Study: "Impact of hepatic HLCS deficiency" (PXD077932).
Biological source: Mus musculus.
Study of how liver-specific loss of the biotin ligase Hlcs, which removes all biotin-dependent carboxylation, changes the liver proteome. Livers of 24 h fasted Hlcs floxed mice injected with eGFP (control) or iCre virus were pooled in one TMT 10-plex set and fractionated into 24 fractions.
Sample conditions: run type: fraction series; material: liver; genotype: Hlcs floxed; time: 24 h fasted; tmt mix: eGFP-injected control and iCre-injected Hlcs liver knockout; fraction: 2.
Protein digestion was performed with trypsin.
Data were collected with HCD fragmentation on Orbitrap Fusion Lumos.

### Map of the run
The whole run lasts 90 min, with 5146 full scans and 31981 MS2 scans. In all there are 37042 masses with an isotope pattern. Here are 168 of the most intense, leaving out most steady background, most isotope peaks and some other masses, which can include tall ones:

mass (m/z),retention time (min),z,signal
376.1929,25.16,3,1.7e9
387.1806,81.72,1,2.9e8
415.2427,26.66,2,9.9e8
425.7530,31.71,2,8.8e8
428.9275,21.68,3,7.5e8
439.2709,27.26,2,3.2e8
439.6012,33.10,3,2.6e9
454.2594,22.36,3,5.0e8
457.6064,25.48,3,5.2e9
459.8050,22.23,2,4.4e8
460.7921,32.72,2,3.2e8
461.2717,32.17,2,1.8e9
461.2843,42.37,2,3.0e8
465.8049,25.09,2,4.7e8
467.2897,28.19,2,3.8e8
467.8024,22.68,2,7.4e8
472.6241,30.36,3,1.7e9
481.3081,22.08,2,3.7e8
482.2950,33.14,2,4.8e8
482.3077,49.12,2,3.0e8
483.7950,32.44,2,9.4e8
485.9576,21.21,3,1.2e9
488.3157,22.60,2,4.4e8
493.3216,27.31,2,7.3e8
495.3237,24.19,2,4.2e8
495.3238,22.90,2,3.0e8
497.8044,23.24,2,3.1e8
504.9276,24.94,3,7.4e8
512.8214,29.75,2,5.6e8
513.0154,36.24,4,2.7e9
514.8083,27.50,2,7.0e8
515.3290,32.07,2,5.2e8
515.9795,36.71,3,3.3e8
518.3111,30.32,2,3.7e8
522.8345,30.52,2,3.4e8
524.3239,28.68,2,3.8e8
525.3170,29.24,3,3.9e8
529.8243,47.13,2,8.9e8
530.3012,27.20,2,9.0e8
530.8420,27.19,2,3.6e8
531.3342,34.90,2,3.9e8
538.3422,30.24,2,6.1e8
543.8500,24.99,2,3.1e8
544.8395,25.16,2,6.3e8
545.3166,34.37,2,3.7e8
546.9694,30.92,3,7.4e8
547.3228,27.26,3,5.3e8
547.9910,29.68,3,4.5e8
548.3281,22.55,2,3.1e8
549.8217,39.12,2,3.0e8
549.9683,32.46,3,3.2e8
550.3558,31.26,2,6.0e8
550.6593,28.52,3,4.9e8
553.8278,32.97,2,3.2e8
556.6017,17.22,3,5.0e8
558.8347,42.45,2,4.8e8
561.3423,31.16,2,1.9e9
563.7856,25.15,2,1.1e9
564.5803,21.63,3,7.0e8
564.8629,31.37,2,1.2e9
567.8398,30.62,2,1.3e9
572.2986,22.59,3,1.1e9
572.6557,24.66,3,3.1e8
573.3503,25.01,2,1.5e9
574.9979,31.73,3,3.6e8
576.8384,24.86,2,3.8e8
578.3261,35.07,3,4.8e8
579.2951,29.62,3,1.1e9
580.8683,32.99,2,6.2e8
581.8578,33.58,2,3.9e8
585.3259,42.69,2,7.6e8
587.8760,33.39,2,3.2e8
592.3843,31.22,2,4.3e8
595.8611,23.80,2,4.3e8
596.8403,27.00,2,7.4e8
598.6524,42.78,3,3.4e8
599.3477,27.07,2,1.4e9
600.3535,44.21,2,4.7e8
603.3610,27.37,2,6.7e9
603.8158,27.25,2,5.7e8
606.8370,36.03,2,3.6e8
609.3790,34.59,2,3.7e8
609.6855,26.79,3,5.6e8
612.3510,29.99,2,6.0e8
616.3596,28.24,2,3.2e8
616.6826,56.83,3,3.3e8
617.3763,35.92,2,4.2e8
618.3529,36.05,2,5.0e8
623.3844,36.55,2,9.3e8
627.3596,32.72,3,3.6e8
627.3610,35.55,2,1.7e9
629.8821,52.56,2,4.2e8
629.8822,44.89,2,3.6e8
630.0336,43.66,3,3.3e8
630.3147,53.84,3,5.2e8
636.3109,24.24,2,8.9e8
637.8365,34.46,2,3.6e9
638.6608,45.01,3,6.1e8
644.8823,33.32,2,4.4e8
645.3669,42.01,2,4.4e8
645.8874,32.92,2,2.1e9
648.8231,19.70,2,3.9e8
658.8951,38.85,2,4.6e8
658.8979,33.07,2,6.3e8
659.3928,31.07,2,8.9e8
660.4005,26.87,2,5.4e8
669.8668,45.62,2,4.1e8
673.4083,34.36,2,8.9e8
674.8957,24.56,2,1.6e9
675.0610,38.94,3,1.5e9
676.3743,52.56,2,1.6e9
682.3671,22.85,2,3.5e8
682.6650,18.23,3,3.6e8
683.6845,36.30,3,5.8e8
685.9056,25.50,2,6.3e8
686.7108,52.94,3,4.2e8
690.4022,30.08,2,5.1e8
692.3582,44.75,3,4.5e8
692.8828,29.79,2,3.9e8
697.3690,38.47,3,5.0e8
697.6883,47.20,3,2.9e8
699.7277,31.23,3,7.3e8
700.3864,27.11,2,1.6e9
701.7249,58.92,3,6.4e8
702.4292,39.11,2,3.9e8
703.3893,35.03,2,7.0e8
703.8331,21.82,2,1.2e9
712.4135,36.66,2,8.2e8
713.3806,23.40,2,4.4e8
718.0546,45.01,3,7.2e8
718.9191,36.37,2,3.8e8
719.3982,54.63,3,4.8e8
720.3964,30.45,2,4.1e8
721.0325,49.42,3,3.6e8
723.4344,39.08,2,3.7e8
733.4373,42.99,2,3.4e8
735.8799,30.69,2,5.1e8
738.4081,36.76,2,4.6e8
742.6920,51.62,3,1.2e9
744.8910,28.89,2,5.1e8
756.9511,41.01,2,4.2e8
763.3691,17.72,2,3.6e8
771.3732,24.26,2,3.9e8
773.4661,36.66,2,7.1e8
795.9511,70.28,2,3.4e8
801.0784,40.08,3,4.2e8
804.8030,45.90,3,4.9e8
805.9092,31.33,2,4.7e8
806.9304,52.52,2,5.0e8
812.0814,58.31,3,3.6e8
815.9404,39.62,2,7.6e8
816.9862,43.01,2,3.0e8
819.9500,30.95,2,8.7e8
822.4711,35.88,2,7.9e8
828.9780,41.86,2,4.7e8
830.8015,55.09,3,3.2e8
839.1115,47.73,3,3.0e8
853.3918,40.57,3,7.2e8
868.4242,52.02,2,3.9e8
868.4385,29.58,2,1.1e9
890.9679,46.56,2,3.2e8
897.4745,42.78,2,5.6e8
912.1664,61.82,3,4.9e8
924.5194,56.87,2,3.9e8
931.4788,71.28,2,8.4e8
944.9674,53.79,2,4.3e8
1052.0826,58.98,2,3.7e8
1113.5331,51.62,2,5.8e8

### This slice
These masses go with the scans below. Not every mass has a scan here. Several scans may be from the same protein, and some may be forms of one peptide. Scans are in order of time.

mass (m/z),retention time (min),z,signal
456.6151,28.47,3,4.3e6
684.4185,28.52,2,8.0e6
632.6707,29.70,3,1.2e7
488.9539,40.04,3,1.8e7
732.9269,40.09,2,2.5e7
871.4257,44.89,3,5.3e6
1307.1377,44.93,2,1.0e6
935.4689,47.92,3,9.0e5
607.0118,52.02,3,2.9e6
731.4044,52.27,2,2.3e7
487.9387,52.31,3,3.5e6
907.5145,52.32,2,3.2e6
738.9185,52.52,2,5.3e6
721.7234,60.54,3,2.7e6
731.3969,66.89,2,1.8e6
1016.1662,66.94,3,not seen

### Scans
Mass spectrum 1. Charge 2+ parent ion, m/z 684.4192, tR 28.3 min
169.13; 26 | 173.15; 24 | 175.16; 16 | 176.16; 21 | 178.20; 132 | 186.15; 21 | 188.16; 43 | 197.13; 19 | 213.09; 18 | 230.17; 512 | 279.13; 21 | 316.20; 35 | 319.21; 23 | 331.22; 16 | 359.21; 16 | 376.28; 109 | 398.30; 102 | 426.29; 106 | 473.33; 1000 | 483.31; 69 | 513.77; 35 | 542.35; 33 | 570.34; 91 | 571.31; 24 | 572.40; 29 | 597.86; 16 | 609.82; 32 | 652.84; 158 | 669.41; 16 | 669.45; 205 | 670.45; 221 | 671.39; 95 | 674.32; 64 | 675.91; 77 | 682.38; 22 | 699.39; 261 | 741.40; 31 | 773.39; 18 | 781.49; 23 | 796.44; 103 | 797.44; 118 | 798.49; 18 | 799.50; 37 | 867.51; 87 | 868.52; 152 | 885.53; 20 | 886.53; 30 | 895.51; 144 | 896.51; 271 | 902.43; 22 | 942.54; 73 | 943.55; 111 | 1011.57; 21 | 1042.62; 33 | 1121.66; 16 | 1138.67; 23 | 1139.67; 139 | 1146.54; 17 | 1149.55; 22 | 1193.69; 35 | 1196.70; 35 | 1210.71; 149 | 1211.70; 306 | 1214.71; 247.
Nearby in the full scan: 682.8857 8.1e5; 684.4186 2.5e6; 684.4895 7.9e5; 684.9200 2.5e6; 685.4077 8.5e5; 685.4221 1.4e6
Explained peaks: 376.28 [y1+ +K(+229.16)] | 473.33 [y2+ +P] | 572.40 [y3+ +V] | 669.45 [y4+ +P] | 798.49 [y5+ +E] | 885.53 [y6+ +S] | 942.54 [y7+ +G] | 426.29 [b2+ +(+229.16)-PV] | 483.31 [b3+ +G] | 570.34 [b4+ +S] | 699.39 [b5+ +E] | 796.44 [b6+ +P] | 895.51 [b7+ +V] | 867.51 [y6-H2O+] | 398.30 [a2+] | 542.35 [a4+] | 671.39 [a5+] | 169.13 [int. PV-CO] | 197.13 [int. PV] | 230.17 [cleaved tag]
Likeliest peptide: (+229.16)-PVGSEPVPK(+229.16)
Conf.: almost certain

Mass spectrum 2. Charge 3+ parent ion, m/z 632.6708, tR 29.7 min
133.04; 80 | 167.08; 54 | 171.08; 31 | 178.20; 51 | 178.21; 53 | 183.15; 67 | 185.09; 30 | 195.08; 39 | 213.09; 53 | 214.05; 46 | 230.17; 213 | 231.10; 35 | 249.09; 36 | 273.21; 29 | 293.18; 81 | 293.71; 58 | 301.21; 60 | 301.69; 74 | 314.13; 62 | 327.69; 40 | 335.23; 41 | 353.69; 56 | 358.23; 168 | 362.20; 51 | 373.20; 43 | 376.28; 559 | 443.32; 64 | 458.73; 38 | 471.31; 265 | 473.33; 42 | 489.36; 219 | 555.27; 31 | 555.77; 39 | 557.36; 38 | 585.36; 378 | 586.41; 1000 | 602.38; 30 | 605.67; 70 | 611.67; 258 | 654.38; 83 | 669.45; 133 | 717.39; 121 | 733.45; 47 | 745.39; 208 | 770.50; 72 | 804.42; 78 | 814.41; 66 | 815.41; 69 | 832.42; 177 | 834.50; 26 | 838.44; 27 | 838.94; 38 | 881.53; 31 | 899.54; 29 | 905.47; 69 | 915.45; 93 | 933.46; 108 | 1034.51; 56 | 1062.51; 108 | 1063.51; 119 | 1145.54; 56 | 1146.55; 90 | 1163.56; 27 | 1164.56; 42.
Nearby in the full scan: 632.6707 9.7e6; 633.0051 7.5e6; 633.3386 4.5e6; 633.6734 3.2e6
Explained peaks: 376.28 [y1+ +K(+229.16)] | 489.36 [y2+ +I] | 586.41 [y3+ +P] | 293.71 [y3++] | 733.45 [y4+ +M(+15.99)] | 834.50 [y5+ +T] | 301.21 [b1+ +(+229.16)-A] | 358.23 [b2+ +G] | 471.31 [b3+ +L] | 585.36 [b4+ +N] | 745.39 [b5+ +C(+57.02)] | 832.42 [b6+ +S] | 933.46 [b7+ +T] | 1062.51 [b8+ +E] | 1163.56 [b9+ +T] | 669.45 [y4-CH4SO+] | 770.50 [y5-CH4SO+] | 899.54 [y6-CH4SO+] | 814.41 [b6-H2O+] | 915.45 [b7-H2O+] | 1145.54 [b9-H2O+] | 273.21 [a1+] | 443.32 [a3+] | 557.36 [a4+] | 717.39 [a5+] | 804.42 [a6+] | 905.47 [a7+] | 1034.51 [a8+] | 213.09 [int. TE-H2O] | 231.10 [int. TE] | 249.09 [int. TM(+15.99)] | 133.04 [immonium C(cam)] | 230.17 [cleaved tag] | 815.41 [b6-H2O+ 13C] | 1063.51 [b8+ 13C]
Likeliest peptide: (+229.16)-AGLNC(+57.02)STETM(+15.99)PIK(+229.16)
Conf.: almost certain

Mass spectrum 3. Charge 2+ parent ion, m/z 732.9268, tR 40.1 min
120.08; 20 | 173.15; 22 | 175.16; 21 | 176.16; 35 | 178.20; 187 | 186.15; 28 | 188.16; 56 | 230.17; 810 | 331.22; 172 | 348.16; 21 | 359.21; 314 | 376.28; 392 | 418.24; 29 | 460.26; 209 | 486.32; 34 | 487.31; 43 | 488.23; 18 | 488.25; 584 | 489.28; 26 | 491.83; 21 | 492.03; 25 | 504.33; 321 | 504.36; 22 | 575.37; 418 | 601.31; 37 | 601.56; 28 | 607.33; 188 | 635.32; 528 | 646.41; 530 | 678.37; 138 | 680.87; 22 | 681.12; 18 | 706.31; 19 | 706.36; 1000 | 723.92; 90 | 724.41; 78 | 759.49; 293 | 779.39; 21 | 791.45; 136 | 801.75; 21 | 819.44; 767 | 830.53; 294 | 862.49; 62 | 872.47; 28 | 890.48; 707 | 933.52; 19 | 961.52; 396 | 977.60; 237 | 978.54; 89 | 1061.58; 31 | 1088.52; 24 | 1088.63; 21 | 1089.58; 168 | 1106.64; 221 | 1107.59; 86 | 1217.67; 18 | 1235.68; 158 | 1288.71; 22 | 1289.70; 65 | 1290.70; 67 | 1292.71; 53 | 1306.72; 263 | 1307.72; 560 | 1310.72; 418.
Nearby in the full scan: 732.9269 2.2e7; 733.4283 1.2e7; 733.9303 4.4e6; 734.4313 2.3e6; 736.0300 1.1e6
Explained peaks: 376.28 [y1+ +K(+229.16)] | 504.33 [y2+ +Q] | 575.37 [y3+ +A] | 646.41 [y4+ +A] | 759.49 [y5+ +L] | 830.53 [y6+ +A] | 977.60 [y7+ +F] | 1106.64 [y8+ +E] | 359.21 [b1+ +(+229.16)-E] | 488.25 [b2+ +E] | 635.32 [b3+ +F] | 706.36 [b4+ +A] | 819.44 [b5+ +L] | 890.48 [b6+ +A] | 961.52 [b7+ +A] | 1089.58 [b8+ +Q] | 486.32 [y2-H2O+] | 487.31 [y2-NH3+] | 1088.63 [y8-H2O+] | 872.47 [b6-H2O+] | 331.22 [a1+] | 460.26 [a2+] | 607.33 [a3+] | 678.37 [a4+] | 791.45 [a5+] | 862.49 [a6+] | 933.52 [a7+] | 1061.58 [a8+] | 723.92 [precursor-H2O++] | 724.41 [precursor-NH3++] | 348.16 [int. EFA] | 120.08 [immonium F] | 230.17 [cleaved tag]
Likeliest peptide: (+229.16)-EEFALAAQK(+229.16)
Conf.: almost certain

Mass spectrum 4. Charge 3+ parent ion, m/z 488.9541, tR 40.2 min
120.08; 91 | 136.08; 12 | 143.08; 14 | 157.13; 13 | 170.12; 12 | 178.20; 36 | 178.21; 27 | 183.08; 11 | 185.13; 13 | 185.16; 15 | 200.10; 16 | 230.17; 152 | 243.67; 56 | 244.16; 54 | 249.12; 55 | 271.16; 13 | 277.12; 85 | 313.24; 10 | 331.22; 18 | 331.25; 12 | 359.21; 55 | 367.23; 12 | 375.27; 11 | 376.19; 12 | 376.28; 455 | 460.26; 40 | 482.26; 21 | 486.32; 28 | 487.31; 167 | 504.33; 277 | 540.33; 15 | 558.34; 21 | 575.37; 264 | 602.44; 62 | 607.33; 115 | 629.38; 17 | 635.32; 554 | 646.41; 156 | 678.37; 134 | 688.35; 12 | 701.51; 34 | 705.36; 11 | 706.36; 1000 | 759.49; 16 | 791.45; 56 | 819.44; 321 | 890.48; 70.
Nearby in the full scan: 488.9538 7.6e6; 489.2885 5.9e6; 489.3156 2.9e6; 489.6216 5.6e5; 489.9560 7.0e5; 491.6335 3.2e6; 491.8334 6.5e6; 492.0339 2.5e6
The same neutral mass as scan 3, at another charge and at about the same time. The peaks in common include scan 3's b4+, b5+, b6+, y1+, y2+, y3+, y4+ and y5+.
Explained peaks: 376.28 [y1+ +K(+229.16)] | 504.33 [y2+ +Q] | 575.37 [y3+ +A] | 646.41 [y4+ +A] | 759.49 [y5+ +L] | 359.21 [b1+ +(+229.16)-E] | 635.32 [b3+ +EF] | 706.36 [b4+ +A] | 819.44 [b5+ +L] | 890.48 [b6+ +A] | 486.32 [y2-H2O+] | 487.31 [y2-NH3+] | 244.16 [y2-NH3++] | 558.34 [y3-NH3+] | 629.38 [y4-NH3+] | 688.35 [b4-H2O+] | 331.22 [a1+] | 460.26 [a2+] | 607.33 [a3+] | 678.37 [a4+] | 791.45 [a5+] | 143.08 [int. AA] | 157.13 [int. AL-CO] | 185.13 [int. AL] | 200.10 [int. AQ] | 249.12 [int. EF-CO] | 277.12 [int. EF] | 120.08 [immonium F] | 230.17 [cleaved tag]
Likeliest peptide: (+229.16)-EEFALAAQK(+229.16)
Conf.: almost certain

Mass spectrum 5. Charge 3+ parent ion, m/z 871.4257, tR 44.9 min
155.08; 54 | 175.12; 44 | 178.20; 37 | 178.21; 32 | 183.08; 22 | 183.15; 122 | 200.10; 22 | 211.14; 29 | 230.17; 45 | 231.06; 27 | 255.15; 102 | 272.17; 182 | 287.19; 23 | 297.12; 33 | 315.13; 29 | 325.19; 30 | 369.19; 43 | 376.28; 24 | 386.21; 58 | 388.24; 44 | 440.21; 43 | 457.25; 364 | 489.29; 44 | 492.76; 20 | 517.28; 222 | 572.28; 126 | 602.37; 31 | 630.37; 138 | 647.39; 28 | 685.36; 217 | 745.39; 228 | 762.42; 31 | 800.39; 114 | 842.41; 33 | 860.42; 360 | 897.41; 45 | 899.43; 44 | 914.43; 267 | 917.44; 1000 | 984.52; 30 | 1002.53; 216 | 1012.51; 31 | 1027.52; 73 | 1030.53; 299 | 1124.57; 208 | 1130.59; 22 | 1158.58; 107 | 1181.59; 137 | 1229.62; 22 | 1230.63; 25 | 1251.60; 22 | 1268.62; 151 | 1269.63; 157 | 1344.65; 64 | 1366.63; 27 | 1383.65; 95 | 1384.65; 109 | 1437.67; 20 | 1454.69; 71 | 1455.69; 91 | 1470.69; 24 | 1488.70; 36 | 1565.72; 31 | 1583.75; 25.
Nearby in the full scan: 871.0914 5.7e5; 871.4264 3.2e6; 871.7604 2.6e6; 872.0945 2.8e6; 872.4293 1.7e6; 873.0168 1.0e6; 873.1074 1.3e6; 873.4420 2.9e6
Explained peaks: 175.12 [y1+ +R] | 272.17 [y2+ +P] | 386.21 [y3+ +N] | 457.25 [y4+ +A] | 572.28 [y5+ +D] | 685.36 [y6+ +I] | 800.39 [y7+ +D] | 914.43 [y8+ +N] | 1027.52 [y9+ +I] | 1124.57 [y10+ +P] | 1181.59 [y11+ +G] | 1268.62 [y12+ +S] | 1383.65 [y13+ +D] | 1454.69 [y14+ +A] | 287.19 [b1+ +(+229.16)-G] | 388.24 [b2+ +T] | 517.28 [b3+ +E] | 630.37 [b4+ +L] | 745.39 [b5+ +D] | 860.42 [b6+ +D] | 917.44 [b7+ +G] | 1030.53 [b8+ +I] | 1158.58 [b9+ +Q] | 1229.62 [b10+ +A] | 1344.65 [b11+ +D] | 1488.70 [b13+ +SG] | 255.15 [y2-NH3+] | 369.19 [y3-NH3+] | 897.41 [y8-NH3+] | 1251.60 [y12-NH3+] | 1366.63 [y13-NH3+] | 1565.72 [y15-NH3+] | 842.41 [b6-H2O+] | 899.43 [b7-H2O+] | 1012.51 [b8-H2O+] | 1470.69 [b13-H2O+] | 489.29 [a3+] | 602.37 [a4+] | 1002.53 [a8+] | 1130.59 [a9+] | 155.08 [int. GP] | 183.15 [int. PI-CO] | 200.10 [int. QA] | 211.14 [int. PI] | 231.06 [int. DD] | 315.13 [int. QAD] | 325.19 [int. PIN] | 440.21 [int. PIND] | 230.17 [cleaved tag] | 1230.63 [b10+ 13C] | 1269.63 [y12+ 13C] | 1384.65 [y13+ 13C] | 1455.69 [y14+ 13C]
Likeliest peptide: (+229.16)-GTELDDGIQADSGPINDIDANPR
Conf.: almost certain

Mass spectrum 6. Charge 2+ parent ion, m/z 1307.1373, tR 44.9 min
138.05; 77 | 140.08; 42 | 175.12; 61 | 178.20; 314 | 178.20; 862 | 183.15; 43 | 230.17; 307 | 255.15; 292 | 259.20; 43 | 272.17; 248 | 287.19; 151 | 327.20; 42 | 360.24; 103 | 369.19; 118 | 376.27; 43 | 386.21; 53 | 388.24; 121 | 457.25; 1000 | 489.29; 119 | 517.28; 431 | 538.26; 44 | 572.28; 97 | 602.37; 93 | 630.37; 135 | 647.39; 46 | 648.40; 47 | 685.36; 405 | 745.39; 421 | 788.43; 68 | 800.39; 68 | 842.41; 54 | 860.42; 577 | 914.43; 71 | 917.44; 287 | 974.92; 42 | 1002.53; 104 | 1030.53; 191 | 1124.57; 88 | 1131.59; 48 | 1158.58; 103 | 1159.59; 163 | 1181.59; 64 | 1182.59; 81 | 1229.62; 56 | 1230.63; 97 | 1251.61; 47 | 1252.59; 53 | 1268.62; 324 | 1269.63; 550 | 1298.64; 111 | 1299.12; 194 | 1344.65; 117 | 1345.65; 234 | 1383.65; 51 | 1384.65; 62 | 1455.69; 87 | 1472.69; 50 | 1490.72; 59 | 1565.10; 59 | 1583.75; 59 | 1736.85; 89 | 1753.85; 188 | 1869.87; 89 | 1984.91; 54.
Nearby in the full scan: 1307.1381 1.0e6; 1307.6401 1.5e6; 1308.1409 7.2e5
Explained peaks: 175.12 [y1+ +R] | 272.17 [y2+ +P] | 386.21 [y3+ +N] | 457.25 [y4+ +A] | 572.28 [y5+ +D] | 685.36 [y6+ +I] | 800.39 [y7+ +D] | 914.43 [y8+ +N] | 1124.57 [y10+ +PI] | 1181.59 [y11+ +G] | 1268.62 [y12+ +S] | 1383.65 [y13+ +D] | 287.19 [b1+ +(+229.16)-G] | 388.24 [b2+ +T] | 517.28 [b3+ +E] | 630.37 [b4+ +L] | 745.39 [b5+ +D] | 860.42 [b6+ +D] | 917.44 [b7+ +G] | 1030.53 [b8+ +I] | 1158.58 [b9+ +Q] | 1229.62 [b10+ +A] | 1344.65 [b11+ +D] | 255.15 [y2-NH3+] | 369.19 [y3-NH3+] | 842.41 [b6-H2O+] | 259.20 [a1+] | 360.24 [a2+] | 489.29 [a3+] | 602.37 [a4+] | 1002.53 [a8+] | 230.17 [cleaved tag] | 1159.59 [b9+ 13C] | 1182.59 [y11+ 13C] | 1230.63 [b10+ 13C] | 1269.63 [y12+ 13C] | 1345.65 [b11+ 13C] | 1384.65 [y13+ 13C]
Likeliest peptide: (+229.16)-GTELDDGIQADSGPINDIDANPR isolated at M+1
Conf.: almost certain

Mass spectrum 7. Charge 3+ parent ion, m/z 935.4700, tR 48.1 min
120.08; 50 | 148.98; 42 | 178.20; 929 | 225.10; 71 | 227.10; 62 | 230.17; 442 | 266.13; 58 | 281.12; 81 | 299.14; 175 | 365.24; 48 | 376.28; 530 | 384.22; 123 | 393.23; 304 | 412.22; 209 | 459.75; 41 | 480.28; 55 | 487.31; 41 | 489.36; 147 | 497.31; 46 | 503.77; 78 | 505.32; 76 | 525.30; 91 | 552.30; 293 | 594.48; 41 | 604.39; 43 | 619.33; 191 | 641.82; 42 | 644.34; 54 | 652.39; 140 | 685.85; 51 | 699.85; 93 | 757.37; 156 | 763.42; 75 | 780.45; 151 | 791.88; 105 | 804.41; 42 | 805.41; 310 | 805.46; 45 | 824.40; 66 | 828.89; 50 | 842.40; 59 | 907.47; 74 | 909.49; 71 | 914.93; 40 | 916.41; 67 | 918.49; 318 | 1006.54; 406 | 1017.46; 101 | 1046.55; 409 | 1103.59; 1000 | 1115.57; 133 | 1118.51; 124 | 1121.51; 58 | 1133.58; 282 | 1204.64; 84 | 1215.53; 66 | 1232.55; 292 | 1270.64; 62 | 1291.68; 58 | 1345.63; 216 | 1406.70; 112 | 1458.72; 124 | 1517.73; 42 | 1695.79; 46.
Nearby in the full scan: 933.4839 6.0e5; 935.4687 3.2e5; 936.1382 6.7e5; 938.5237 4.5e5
Explained peaks: 376.28 [y1+ +K(+229.16)] | 505.32 [y2+ +E] | 652.39 [y3+ +F] | 780.45 [y4+ +Q] | 909.49 [y5+ +E] | 1006.54 [y6+ +P] | 503.77 [y6++] | 1103.59 [y7+ +P] | 552.30 [y7++] | 1204.64 [y8+ +T] | 1291.68 [y9+ +S] | 1406.70 [y10+ +D] | 393.23 [b1+ +(+229.16)-Y] | 619.33 [b3+ +PE] | 805.41 [b4+ +W] | 918.49 [b5+ +L] | 1046.55 [b6+ +Q] | 1133.58 [b7+ +S] | 1270.64 [b8+ +H] | 699.85 [b9++ +Q] | 757.37 [b10++ +D] | 487.31 [y2-H2O+] | 763.42 [y4-NH3+] | 1517.73 [y11-NH3+] | 1115.57 [b7-H2O+] | 791.88 [b11-H2O++] | 842.40 [b12-H2O++] | 365.24 [a1+] | 225.10 [int. SH] | 227.10 [int. PE] | 266.13 [int. HQ] | 120.08 [immonium F] | 230.17 [cleaved tag]
Likeliest peptide: (+229.16)-YPEWLQSHQDSTPPEQFEK(+229.16)
Conf.: almost certain

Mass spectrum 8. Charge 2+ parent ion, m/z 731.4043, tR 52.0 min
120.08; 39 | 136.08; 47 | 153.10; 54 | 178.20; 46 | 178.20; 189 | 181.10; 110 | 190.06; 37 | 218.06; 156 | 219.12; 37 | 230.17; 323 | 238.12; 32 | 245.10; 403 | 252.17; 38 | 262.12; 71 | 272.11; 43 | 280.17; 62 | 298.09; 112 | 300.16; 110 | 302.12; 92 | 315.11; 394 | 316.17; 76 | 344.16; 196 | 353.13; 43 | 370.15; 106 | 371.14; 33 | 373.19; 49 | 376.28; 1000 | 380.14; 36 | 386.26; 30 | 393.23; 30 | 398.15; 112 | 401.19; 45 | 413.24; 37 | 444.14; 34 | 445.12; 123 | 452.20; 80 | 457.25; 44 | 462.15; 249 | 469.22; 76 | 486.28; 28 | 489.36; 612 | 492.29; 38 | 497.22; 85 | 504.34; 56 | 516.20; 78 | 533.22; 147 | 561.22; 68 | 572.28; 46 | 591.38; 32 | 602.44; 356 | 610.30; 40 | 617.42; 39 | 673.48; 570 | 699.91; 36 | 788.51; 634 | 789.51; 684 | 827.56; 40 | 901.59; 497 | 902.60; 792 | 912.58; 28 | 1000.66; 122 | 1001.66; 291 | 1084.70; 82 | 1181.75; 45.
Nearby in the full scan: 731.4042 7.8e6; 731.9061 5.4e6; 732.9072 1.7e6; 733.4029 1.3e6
Explained peaks: 376.28 [y1+ +K(+229.16)] | 489.36 [y2+ +I] | 602.44 [y3+ +L] | 673.48 [y4+ +A] | 788.51 [y5+ +D] | 901.59 [y6+ +L] | 1000.66 [y7+ +V] | 218.06 [b2+ +C(+57.02)G] | 315.11 [b3+ +P] | 462.15 [b4+ +M(+15.99)] | 561.22 [b5+ +V] | 398.15 [b4-CH4SO+] | 444.14 [b4-H2O+] | 497.22 [b5-CH4SO+] | 610.30 [b6-CH4SO+] | 190.06 [a2+] | 533.22 [a5+] | 245.10 [int. PM(+15.99)] | 300.16 [int. LDA] | 302.12 [int. GPM(+15.99)] | 344.16 [int. PM(+15.99)V] | 401.19 [int. GPM(+15.99)V] | 413.24 [int. LDAL] | 457.25 [int. PM(+15.99)VL] | 572.28 [int. PM(+15.99)VLD] | 230.17 [cleaved tag]
Likeliest peptide: C(+57.02)GPM(+15.99)VLDALIK(+229.16)
Conf.: almost certain

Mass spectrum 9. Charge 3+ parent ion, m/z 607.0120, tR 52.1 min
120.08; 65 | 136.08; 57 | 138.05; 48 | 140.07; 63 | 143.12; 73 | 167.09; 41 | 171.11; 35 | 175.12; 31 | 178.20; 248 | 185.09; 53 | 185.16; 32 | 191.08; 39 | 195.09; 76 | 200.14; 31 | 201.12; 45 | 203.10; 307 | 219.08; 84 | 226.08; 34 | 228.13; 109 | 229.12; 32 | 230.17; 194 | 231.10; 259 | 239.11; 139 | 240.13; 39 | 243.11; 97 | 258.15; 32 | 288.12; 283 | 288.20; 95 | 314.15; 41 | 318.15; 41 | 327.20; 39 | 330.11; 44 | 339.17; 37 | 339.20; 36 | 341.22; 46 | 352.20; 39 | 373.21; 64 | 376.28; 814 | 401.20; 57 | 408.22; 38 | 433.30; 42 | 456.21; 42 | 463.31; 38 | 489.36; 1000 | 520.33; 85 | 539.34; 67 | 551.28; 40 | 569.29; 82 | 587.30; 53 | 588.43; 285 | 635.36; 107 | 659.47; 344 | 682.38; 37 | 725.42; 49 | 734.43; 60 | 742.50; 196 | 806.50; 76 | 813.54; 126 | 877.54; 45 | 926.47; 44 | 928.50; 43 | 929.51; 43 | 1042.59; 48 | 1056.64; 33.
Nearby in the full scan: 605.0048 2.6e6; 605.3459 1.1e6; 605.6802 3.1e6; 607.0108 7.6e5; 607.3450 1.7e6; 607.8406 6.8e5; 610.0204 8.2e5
Explained peaks: 376.28 [y1+ +K(+229.16)] | 489.36 [y2+ +I] | 588.43 [y3+ +V] | 659.47 [y4+ +A] | 806.50 [y5+ +M(+15.99)] | 877.54 [y6+ +A] | 231.10 [b2+ +TE] | 288.12 [b3+ +G] | 401.20 [b4+ +L] | 587.30 [b6+ +SV] | 742.50 [y5-CH4SO+] | 813.54 [y6-CH4SO+] | 569.29 [b6-H2O+] | 682.38 [b7-H2O+] | 203.10 [a2+] | 373.21 [a4+] | 143.12 [int. GL-CO] | 171.11 [int. GL] | 191.08 [int. AM(+15.99)-CO] | 200.14 [int. LN-CO] | 201.12 [int. LS] | 219.08 [int. AM(+15.99)] | 228.13 [int. LN] | 240.13 [int. GLS-H2O] | 243.11 [int. NQ] | 258.15 [int. GLS] | 314.15 [int. NQA] | 318.15 [int. M(+15.99)AV] | 327.20 [int. VLN] | 230.17 [cleaved tag]
Likeliest peptide: TEGLSVLNQAM(+15.99)AVIK(+229.16)
Conf.: almost certain

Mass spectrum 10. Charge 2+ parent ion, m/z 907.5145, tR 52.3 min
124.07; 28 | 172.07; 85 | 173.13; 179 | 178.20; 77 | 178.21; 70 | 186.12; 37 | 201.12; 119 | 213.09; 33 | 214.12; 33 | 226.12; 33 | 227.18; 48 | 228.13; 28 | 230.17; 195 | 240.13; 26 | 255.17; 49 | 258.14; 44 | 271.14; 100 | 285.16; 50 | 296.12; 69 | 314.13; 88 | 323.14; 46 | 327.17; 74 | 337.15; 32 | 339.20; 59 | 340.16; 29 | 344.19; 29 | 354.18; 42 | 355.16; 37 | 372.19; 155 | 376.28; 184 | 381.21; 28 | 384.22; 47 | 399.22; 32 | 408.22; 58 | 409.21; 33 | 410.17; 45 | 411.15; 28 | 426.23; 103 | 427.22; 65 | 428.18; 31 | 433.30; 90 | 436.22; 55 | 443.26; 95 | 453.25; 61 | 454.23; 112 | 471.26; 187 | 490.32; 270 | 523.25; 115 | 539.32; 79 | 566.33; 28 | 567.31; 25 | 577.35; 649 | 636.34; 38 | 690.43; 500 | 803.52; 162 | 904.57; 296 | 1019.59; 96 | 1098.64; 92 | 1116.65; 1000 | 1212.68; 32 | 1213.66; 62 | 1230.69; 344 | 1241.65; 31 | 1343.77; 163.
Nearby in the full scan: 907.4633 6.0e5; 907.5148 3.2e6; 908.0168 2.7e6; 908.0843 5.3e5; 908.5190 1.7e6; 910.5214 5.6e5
Explained peaks: 376.28 [y1+ +K(+229.16)] | 433.30 [y2+ +G] | 490.32 [y3+ +G] | 577.35 [y4+ +S] | 690.43 [y5+ +I] | 803.52 [y6+ +I] | 904.57 [y7+ +T] | 1019.59 [y8+ +D] | 1116.65 [y9+ +P] | 1230.69 [y10+ +N] | 1343.77 [y11+ +I] | 201.12 [b2+ +SL] | 258.14 [b3+ +G] | 372.19 [b4+ +N] | 471.26 [b5+ +V] | 1098.64 [y9-H2O+] | 1212.68 [y10-H2O+] | 1213.66 [y10-NH3+] | 240.13 [b3-H2O+] | 354.18 [b4-H2O+] | 355.16 [b4-NH3+] | 453.25 [b5-H2O+] | 454.23 [b5-NH3+] | 566.33 [b6-H2O+] | 567.31 [b6-NH3+] | 173.13 [a2+] | 344.19 [a4+] | 443.26 [a5+] | 172.07 [int. GN] | 186.12 [int. NV-CO] | 213.09 [int. PD] | 214.12 [int. NV] | 227.18 [int. II] | 228.13 [int. IN] | 271.14 [int. GNV] | 285.16 [int. LGN] | 296.12 [int. PDT-H2O] | 314.13 [int. PDT] | 384.22 [int. LGNV] | 427.22 [int. PDTI] | 428.18 [int. NPDT] | 230.17 [cleaved tag]
Likeliest peptide: SLGNVINPDTIISGGK(+229.16)
Conf.: almost certain

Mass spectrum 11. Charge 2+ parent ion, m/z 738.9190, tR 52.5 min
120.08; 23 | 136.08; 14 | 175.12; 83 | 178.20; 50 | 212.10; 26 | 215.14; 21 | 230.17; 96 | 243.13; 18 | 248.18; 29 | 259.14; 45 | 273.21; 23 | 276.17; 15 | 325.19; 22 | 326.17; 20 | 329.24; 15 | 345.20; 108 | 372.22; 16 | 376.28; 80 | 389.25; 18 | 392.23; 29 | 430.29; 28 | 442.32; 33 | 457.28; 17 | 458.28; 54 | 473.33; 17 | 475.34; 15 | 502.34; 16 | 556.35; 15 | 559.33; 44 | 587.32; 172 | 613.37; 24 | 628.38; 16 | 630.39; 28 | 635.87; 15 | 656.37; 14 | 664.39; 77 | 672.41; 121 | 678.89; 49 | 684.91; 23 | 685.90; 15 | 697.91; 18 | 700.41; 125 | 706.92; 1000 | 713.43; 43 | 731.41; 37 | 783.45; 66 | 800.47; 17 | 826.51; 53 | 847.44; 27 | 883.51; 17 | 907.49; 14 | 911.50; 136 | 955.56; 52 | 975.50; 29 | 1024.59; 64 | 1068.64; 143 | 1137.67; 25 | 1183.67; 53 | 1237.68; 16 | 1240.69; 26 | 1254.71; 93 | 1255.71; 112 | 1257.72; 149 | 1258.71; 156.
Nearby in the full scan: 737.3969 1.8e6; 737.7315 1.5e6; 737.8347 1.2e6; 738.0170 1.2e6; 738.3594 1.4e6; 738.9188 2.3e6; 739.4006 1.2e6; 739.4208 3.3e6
Explained peaks: 175.12 [y1+ +R] | 276.17 [y2+ +T] | 389.25 [y3+ +L] | 502.34 [y4+ +I] | 630.39 [y5+ +Q] | 345.20 [b1+ +(+229.16)-D] | 458.28 [b2+ +L] | 587.32 [b3+ +E] | 700.41 [b4+ +I] | 847.44 [b5+ +M(+15.99)] | 975.50 [b6+ +Q] | 259.14 [y2-NH3+] | 372.22 [y3-NH3+] | 613.37 [y5-NH3+] | 713.43 [y6-CH4SO+] | 826.51 [y7-CH4SO+] | 955.56 [y8-CH4SO+] | 1068.64 [y9-CH4SO+] | 783.45 [b5-CH4SO+] | 911.50 [b6-CH4SO+] | 1024.59 [b7-CH4SO+] | 1137.67 [b8-CH4SO+] | 1183.67 [b8-H2O+] | 430.29 [a2+] | 559.33 [a3+] | 672.41 [a4+] | 706.92 [precursor-CH4SO++] | 230.17 [cleaved tag]
Likeliest peptide: (+229.16)-DLEIM(+15.99)QILTR
Conf.: almost certain

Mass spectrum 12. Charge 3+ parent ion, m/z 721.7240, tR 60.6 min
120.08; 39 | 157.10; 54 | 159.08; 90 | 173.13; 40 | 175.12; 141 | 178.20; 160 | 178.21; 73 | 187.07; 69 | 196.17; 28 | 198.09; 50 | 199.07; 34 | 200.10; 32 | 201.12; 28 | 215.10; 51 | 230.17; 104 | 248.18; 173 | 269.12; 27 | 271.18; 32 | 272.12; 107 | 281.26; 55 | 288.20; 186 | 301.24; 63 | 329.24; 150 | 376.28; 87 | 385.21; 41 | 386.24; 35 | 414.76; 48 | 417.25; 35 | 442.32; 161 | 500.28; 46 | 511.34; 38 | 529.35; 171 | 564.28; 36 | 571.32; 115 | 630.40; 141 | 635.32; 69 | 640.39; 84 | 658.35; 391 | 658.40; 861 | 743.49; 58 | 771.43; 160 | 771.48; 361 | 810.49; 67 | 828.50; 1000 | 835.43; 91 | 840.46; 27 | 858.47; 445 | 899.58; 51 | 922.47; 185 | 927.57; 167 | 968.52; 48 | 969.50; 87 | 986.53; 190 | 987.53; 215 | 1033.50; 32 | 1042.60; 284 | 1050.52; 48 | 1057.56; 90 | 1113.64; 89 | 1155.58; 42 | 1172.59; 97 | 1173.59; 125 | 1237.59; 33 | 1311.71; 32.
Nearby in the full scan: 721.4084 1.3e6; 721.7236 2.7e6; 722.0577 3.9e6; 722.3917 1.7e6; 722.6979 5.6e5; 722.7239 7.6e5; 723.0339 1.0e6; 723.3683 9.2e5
Explained peaks: 175.12 [y1+ +R] | 288.20 [y2+ +I] | 417.25 [y3+ +E] | 564.28 [y4+ +M(+15.99)] | 635.32 [y5+ +A] | 835.43 [y7+ +LS] | 922.47 [y8+ +S] | 1050.52 [y9+ +Q] | 329.24 [b1+ +(+229.16)-V] | 442.32 [b2+ +L] | 529.35 [b3+ +S] | 658.40 [b4+ +E] | 771.48 [b5+ +L] | 828.50 [b6+ +G] | 927.57 [b7+ +V] | 1042.60 [b8+ +D] | 1113.64 [b9+ +A] | 271.18 [y2-NH3+] | 500.28 [y4-CH4SO+] | 571.32 [y5-CH4SO+] | 658.35 [y6-CH4SO+] | 771.43 [y7-CH4SO+] | 858.47 [y8-CH4SO+] | 986.53 [y9-CH4SO+] | 1033.50 [y9-NH3+] | 1057.56 [y10-CH4SO+] | 1172.59 [y11-CH4SO+] | 511.34 [b3-H2O+] | 640.39 [b4-H2O+] | 810.49 [b6-H2O+] | 301.24 [a1+] | 630.40 [a4+] | 743.49 [a5+] | 899.58 [a7+] | 157.10 [int. GV] | 159.08 [int. SA] | 173.13 [int. LS-CO] | 187.07 [int. DA] | 200.10 [int. AQ] | 201.12 [int. LS] | 215.10 [int. VD] | 272.12 [int. GVD] | 385.21 [int. LGVD] | 230.17 [cleaved tag] | 987.53 [y9-CH4SO+ 13C] | 1173.59 [y11-CH4SO+ 13C]
Likeliest peptide: (+229.16)-VLSELGVDAQSLSAM(+15.99)EIR
Conf.: almost certain

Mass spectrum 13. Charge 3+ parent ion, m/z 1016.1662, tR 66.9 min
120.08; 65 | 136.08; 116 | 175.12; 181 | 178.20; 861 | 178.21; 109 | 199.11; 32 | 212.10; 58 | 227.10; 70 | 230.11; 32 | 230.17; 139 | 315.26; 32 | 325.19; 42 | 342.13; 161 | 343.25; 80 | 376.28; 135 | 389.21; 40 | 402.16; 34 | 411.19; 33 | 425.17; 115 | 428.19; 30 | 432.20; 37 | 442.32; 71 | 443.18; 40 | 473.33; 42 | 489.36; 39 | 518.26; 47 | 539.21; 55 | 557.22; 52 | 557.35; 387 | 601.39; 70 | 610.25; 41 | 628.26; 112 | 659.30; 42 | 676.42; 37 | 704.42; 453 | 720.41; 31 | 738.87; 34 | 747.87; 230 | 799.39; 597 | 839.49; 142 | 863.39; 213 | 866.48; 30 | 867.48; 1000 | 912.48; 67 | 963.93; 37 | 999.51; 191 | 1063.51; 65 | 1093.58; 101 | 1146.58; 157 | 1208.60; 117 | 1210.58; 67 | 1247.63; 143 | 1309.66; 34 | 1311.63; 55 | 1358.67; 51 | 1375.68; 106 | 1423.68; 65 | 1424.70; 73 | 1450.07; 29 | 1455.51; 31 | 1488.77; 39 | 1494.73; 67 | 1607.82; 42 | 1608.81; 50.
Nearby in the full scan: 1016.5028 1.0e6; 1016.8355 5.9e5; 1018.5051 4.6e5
Explained peaks: 175.12 [y1+ +R] | 389.21 [y3+ +VD] | 518.26 [y4+ +E] | 863.39 [y7+ +PTM(+15.99)] | 432.20 [y7++] | 1063.51 [y9+ +SI] | 1210.58 [y10+ +F] | 1311.63 [y11+ +T] | 343.25 [b1+ +(+229.16)-I] | 442.32 [b2+ +V] | 557.35 [b3+ +D] | 704.42 [b4+ +F] | 867.48 [b5+ +Y] | 1093.58 [b7+ +PE] | 1208.60 [b8+ +D] | 1309.66 [b9+ +T] | 1423.68 [b10+ +N] | 1494.73 [b11+ +A] | 1607.82 [b12+ +L] | 799.39 [y7-CH4SO+] | 912.48 [y8-CH4SO+] | 999.51 [y9-CH4SO+] | 1146.58 [y10-CH4SO+] | 1247.63 [y11-CH4SO+] | 1375.68 [y12-CH4SO+] | 1488.77 [y13-CH4SO+] | 315.26 [a1+] | 676.42 [a4+] | 839.49 [a5+] | 199.11 [int. PT] | 212.10 [int. QT-H2O] | 227.10 [int. PE] | 230.11 [int. QT] | 342.13 [int. PED] | 402.16 [int. DTNA] | 443.18 [int. PEDT] | 557.22 [int. PEDTN] | 628.26 [int. PEDTNA] | 120.08 [immonium F] | 136.08 [immonium Y] | 230.17 [cleaved tag] | 1424.70 [b10+ 13C] | 1608.81 [b12+ 13C]
Likeliest peptide: (+229.16)-IVDFYPEDTNALQTFSIPTM(+15.99)EVDR
Conf.: almost certain

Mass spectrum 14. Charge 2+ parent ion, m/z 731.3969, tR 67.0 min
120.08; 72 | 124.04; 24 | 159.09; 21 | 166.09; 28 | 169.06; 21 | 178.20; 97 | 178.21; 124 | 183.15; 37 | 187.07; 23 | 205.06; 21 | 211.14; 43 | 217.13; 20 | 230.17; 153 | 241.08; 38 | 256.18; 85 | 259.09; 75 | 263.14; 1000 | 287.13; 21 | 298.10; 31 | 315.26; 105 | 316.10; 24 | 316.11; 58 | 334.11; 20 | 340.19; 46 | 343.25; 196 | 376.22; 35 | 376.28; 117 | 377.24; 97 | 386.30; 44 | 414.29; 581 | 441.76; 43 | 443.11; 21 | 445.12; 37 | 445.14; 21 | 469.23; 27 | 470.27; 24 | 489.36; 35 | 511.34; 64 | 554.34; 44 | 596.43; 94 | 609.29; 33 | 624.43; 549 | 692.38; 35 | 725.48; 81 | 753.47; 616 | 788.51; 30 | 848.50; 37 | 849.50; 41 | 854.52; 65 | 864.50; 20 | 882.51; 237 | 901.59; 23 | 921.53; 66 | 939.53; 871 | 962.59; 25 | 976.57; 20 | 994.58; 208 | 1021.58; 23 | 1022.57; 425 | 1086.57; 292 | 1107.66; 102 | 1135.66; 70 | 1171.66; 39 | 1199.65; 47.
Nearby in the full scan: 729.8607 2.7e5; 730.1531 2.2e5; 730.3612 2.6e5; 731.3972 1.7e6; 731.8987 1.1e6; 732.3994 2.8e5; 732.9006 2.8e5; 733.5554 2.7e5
Explained peaks: 166.09 [y1+ +F] | 263.14 [y2+ +P] | 376.22 [y3+ +L] | 343.25 [b1+ +(+229.16)-I] | 414.29 [b2+ +A] | 511.34 [b3+ +P] | 624.43 [b4+ +L] | 753.47 [b5+ +E] | 882.51 [b6+ +E] | 939.53 [b7+ +G] | 1086.57 [b8+ +M(+15.99)] | 1199.65 [b9+ +L] | 864.50 [b6-H2O+] | 921.53 [b7-H2O+] | 1022.57 [b8-CH4SO+] | 1135.66 [b9-CH4SO+] | 315.26 [a1+] | 386.30 [a2+] | 596.43 [a4+] | 725.48 [a5+] | 854.52 [a6+] | 1171.66 [a9+] | 169.06 [int. EG-H2O] | 183.15 [int. PL-CO] | 187.07 [int. EG] | 205.06 [int. GM(+15.99)] | 211.14 [int. PL] | 241.08 [int. EE-H2O] | 259.09 [int. EE] | 298.10 [int. EEG-H2O] | 316.10 [int. EGM(+15.99)-H2O] | 316.11 [int. EEG] | 334.11 [int. EGM(+15.99)] | 340.19 [int. PLE] | 469.23 [int. PLEE] | 120.08 [immonium F] | 230.17 [cleaved tag]
Likeliest peptide: (+229.16)-IAPLEEGM(+15.99)LPF
Conf.: almost certain

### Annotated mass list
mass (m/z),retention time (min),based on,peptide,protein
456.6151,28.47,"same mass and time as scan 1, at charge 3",(+229.16)-PVGSEPVPK(+229.16),Slc25a13
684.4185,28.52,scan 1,(+229.16)-PVGSEPVPK(+229.16),Slc25a13
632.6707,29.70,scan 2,(+229.16)-AGLNC(+57.02)STETM(+15.99)PIK(+229.16),Eif2s1
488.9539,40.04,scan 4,(+229.16)-EEFALAAQK(+229.16),Slc25a13
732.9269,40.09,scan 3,(+229.16)-EEFALAAQK(+229.16),Slc25a13
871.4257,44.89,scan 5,(+229.16)-GTELDDGIQADSGPINDIDANPR,Casp7
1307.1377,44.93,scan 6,(+229.16)-GTELDDGIQADSGPINDIDANPR isolated at M+1,Casp7
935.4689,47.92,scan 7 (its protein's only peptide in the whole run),(+229.16)-YPEWLQSHQDSTPPEQFEK(+229.16),Pex19 (rests on one peptide)
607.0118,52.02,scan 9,TEGLSVLNQAM(+15.99)AVIK(+229.16),Eif2s1
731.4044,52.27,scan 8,C(+57.02)GPM(+15.99)VLDALIK(+229.16),Sdhb
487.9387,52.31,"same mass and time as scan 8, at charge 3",C(+57.02)GPM(+15.99)VLDALIK(+229.16),Sdhb
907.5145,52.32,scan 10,SLGNVINPDTIISGGK(+229.16),Iars2
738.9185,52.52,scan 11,(+229.16)-DLEIM(+15.99)QILTR,Casp7
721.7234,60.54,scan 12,(+229.16)-VLSELGVDAQSLSAM(+15.99)EIR,Iars2
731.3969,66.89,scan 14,(+229.16)-IAPLEEGM(+15.99)LPF,Slc25a13
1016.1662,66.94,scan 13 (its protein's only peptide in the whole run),(+229.16)-IVDFYPEDTNALQTFSIPTM(+15.99)EVDR,Nr2c2ap (rests on one peptide)

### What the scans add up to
- Scans 1, 3, 4 and 14: 3 peptides of Electrogenic aspartate/glutamate antiporter SLC25A13, mitochondrial (Slc25a13, Q9QXX4). These scans cover residues 252-260, 293-303 and 617-625 of its 676 residues.
- Scans 2 and 9: 2 peptides of Eukaryotic translation initiation factor 2 subunit 1 (Eif2s1, Q6ZWX6). These scans cover residues 214-226 and 245-259 of its 315 residues.
- Scans 5, 6 and 11: 2 peptides of Caspase-7 (Casp7, P97864). These scans cover residues 188-210 and 255-264 of its 303 residues.
- Scans 10 and 12: 2 peptides of Isoleucine--tRNA ligase, mitochondrial (Iars2, Q8BIJ6). These scans cover residues 164-181 and 668-683 of its 1012 residues.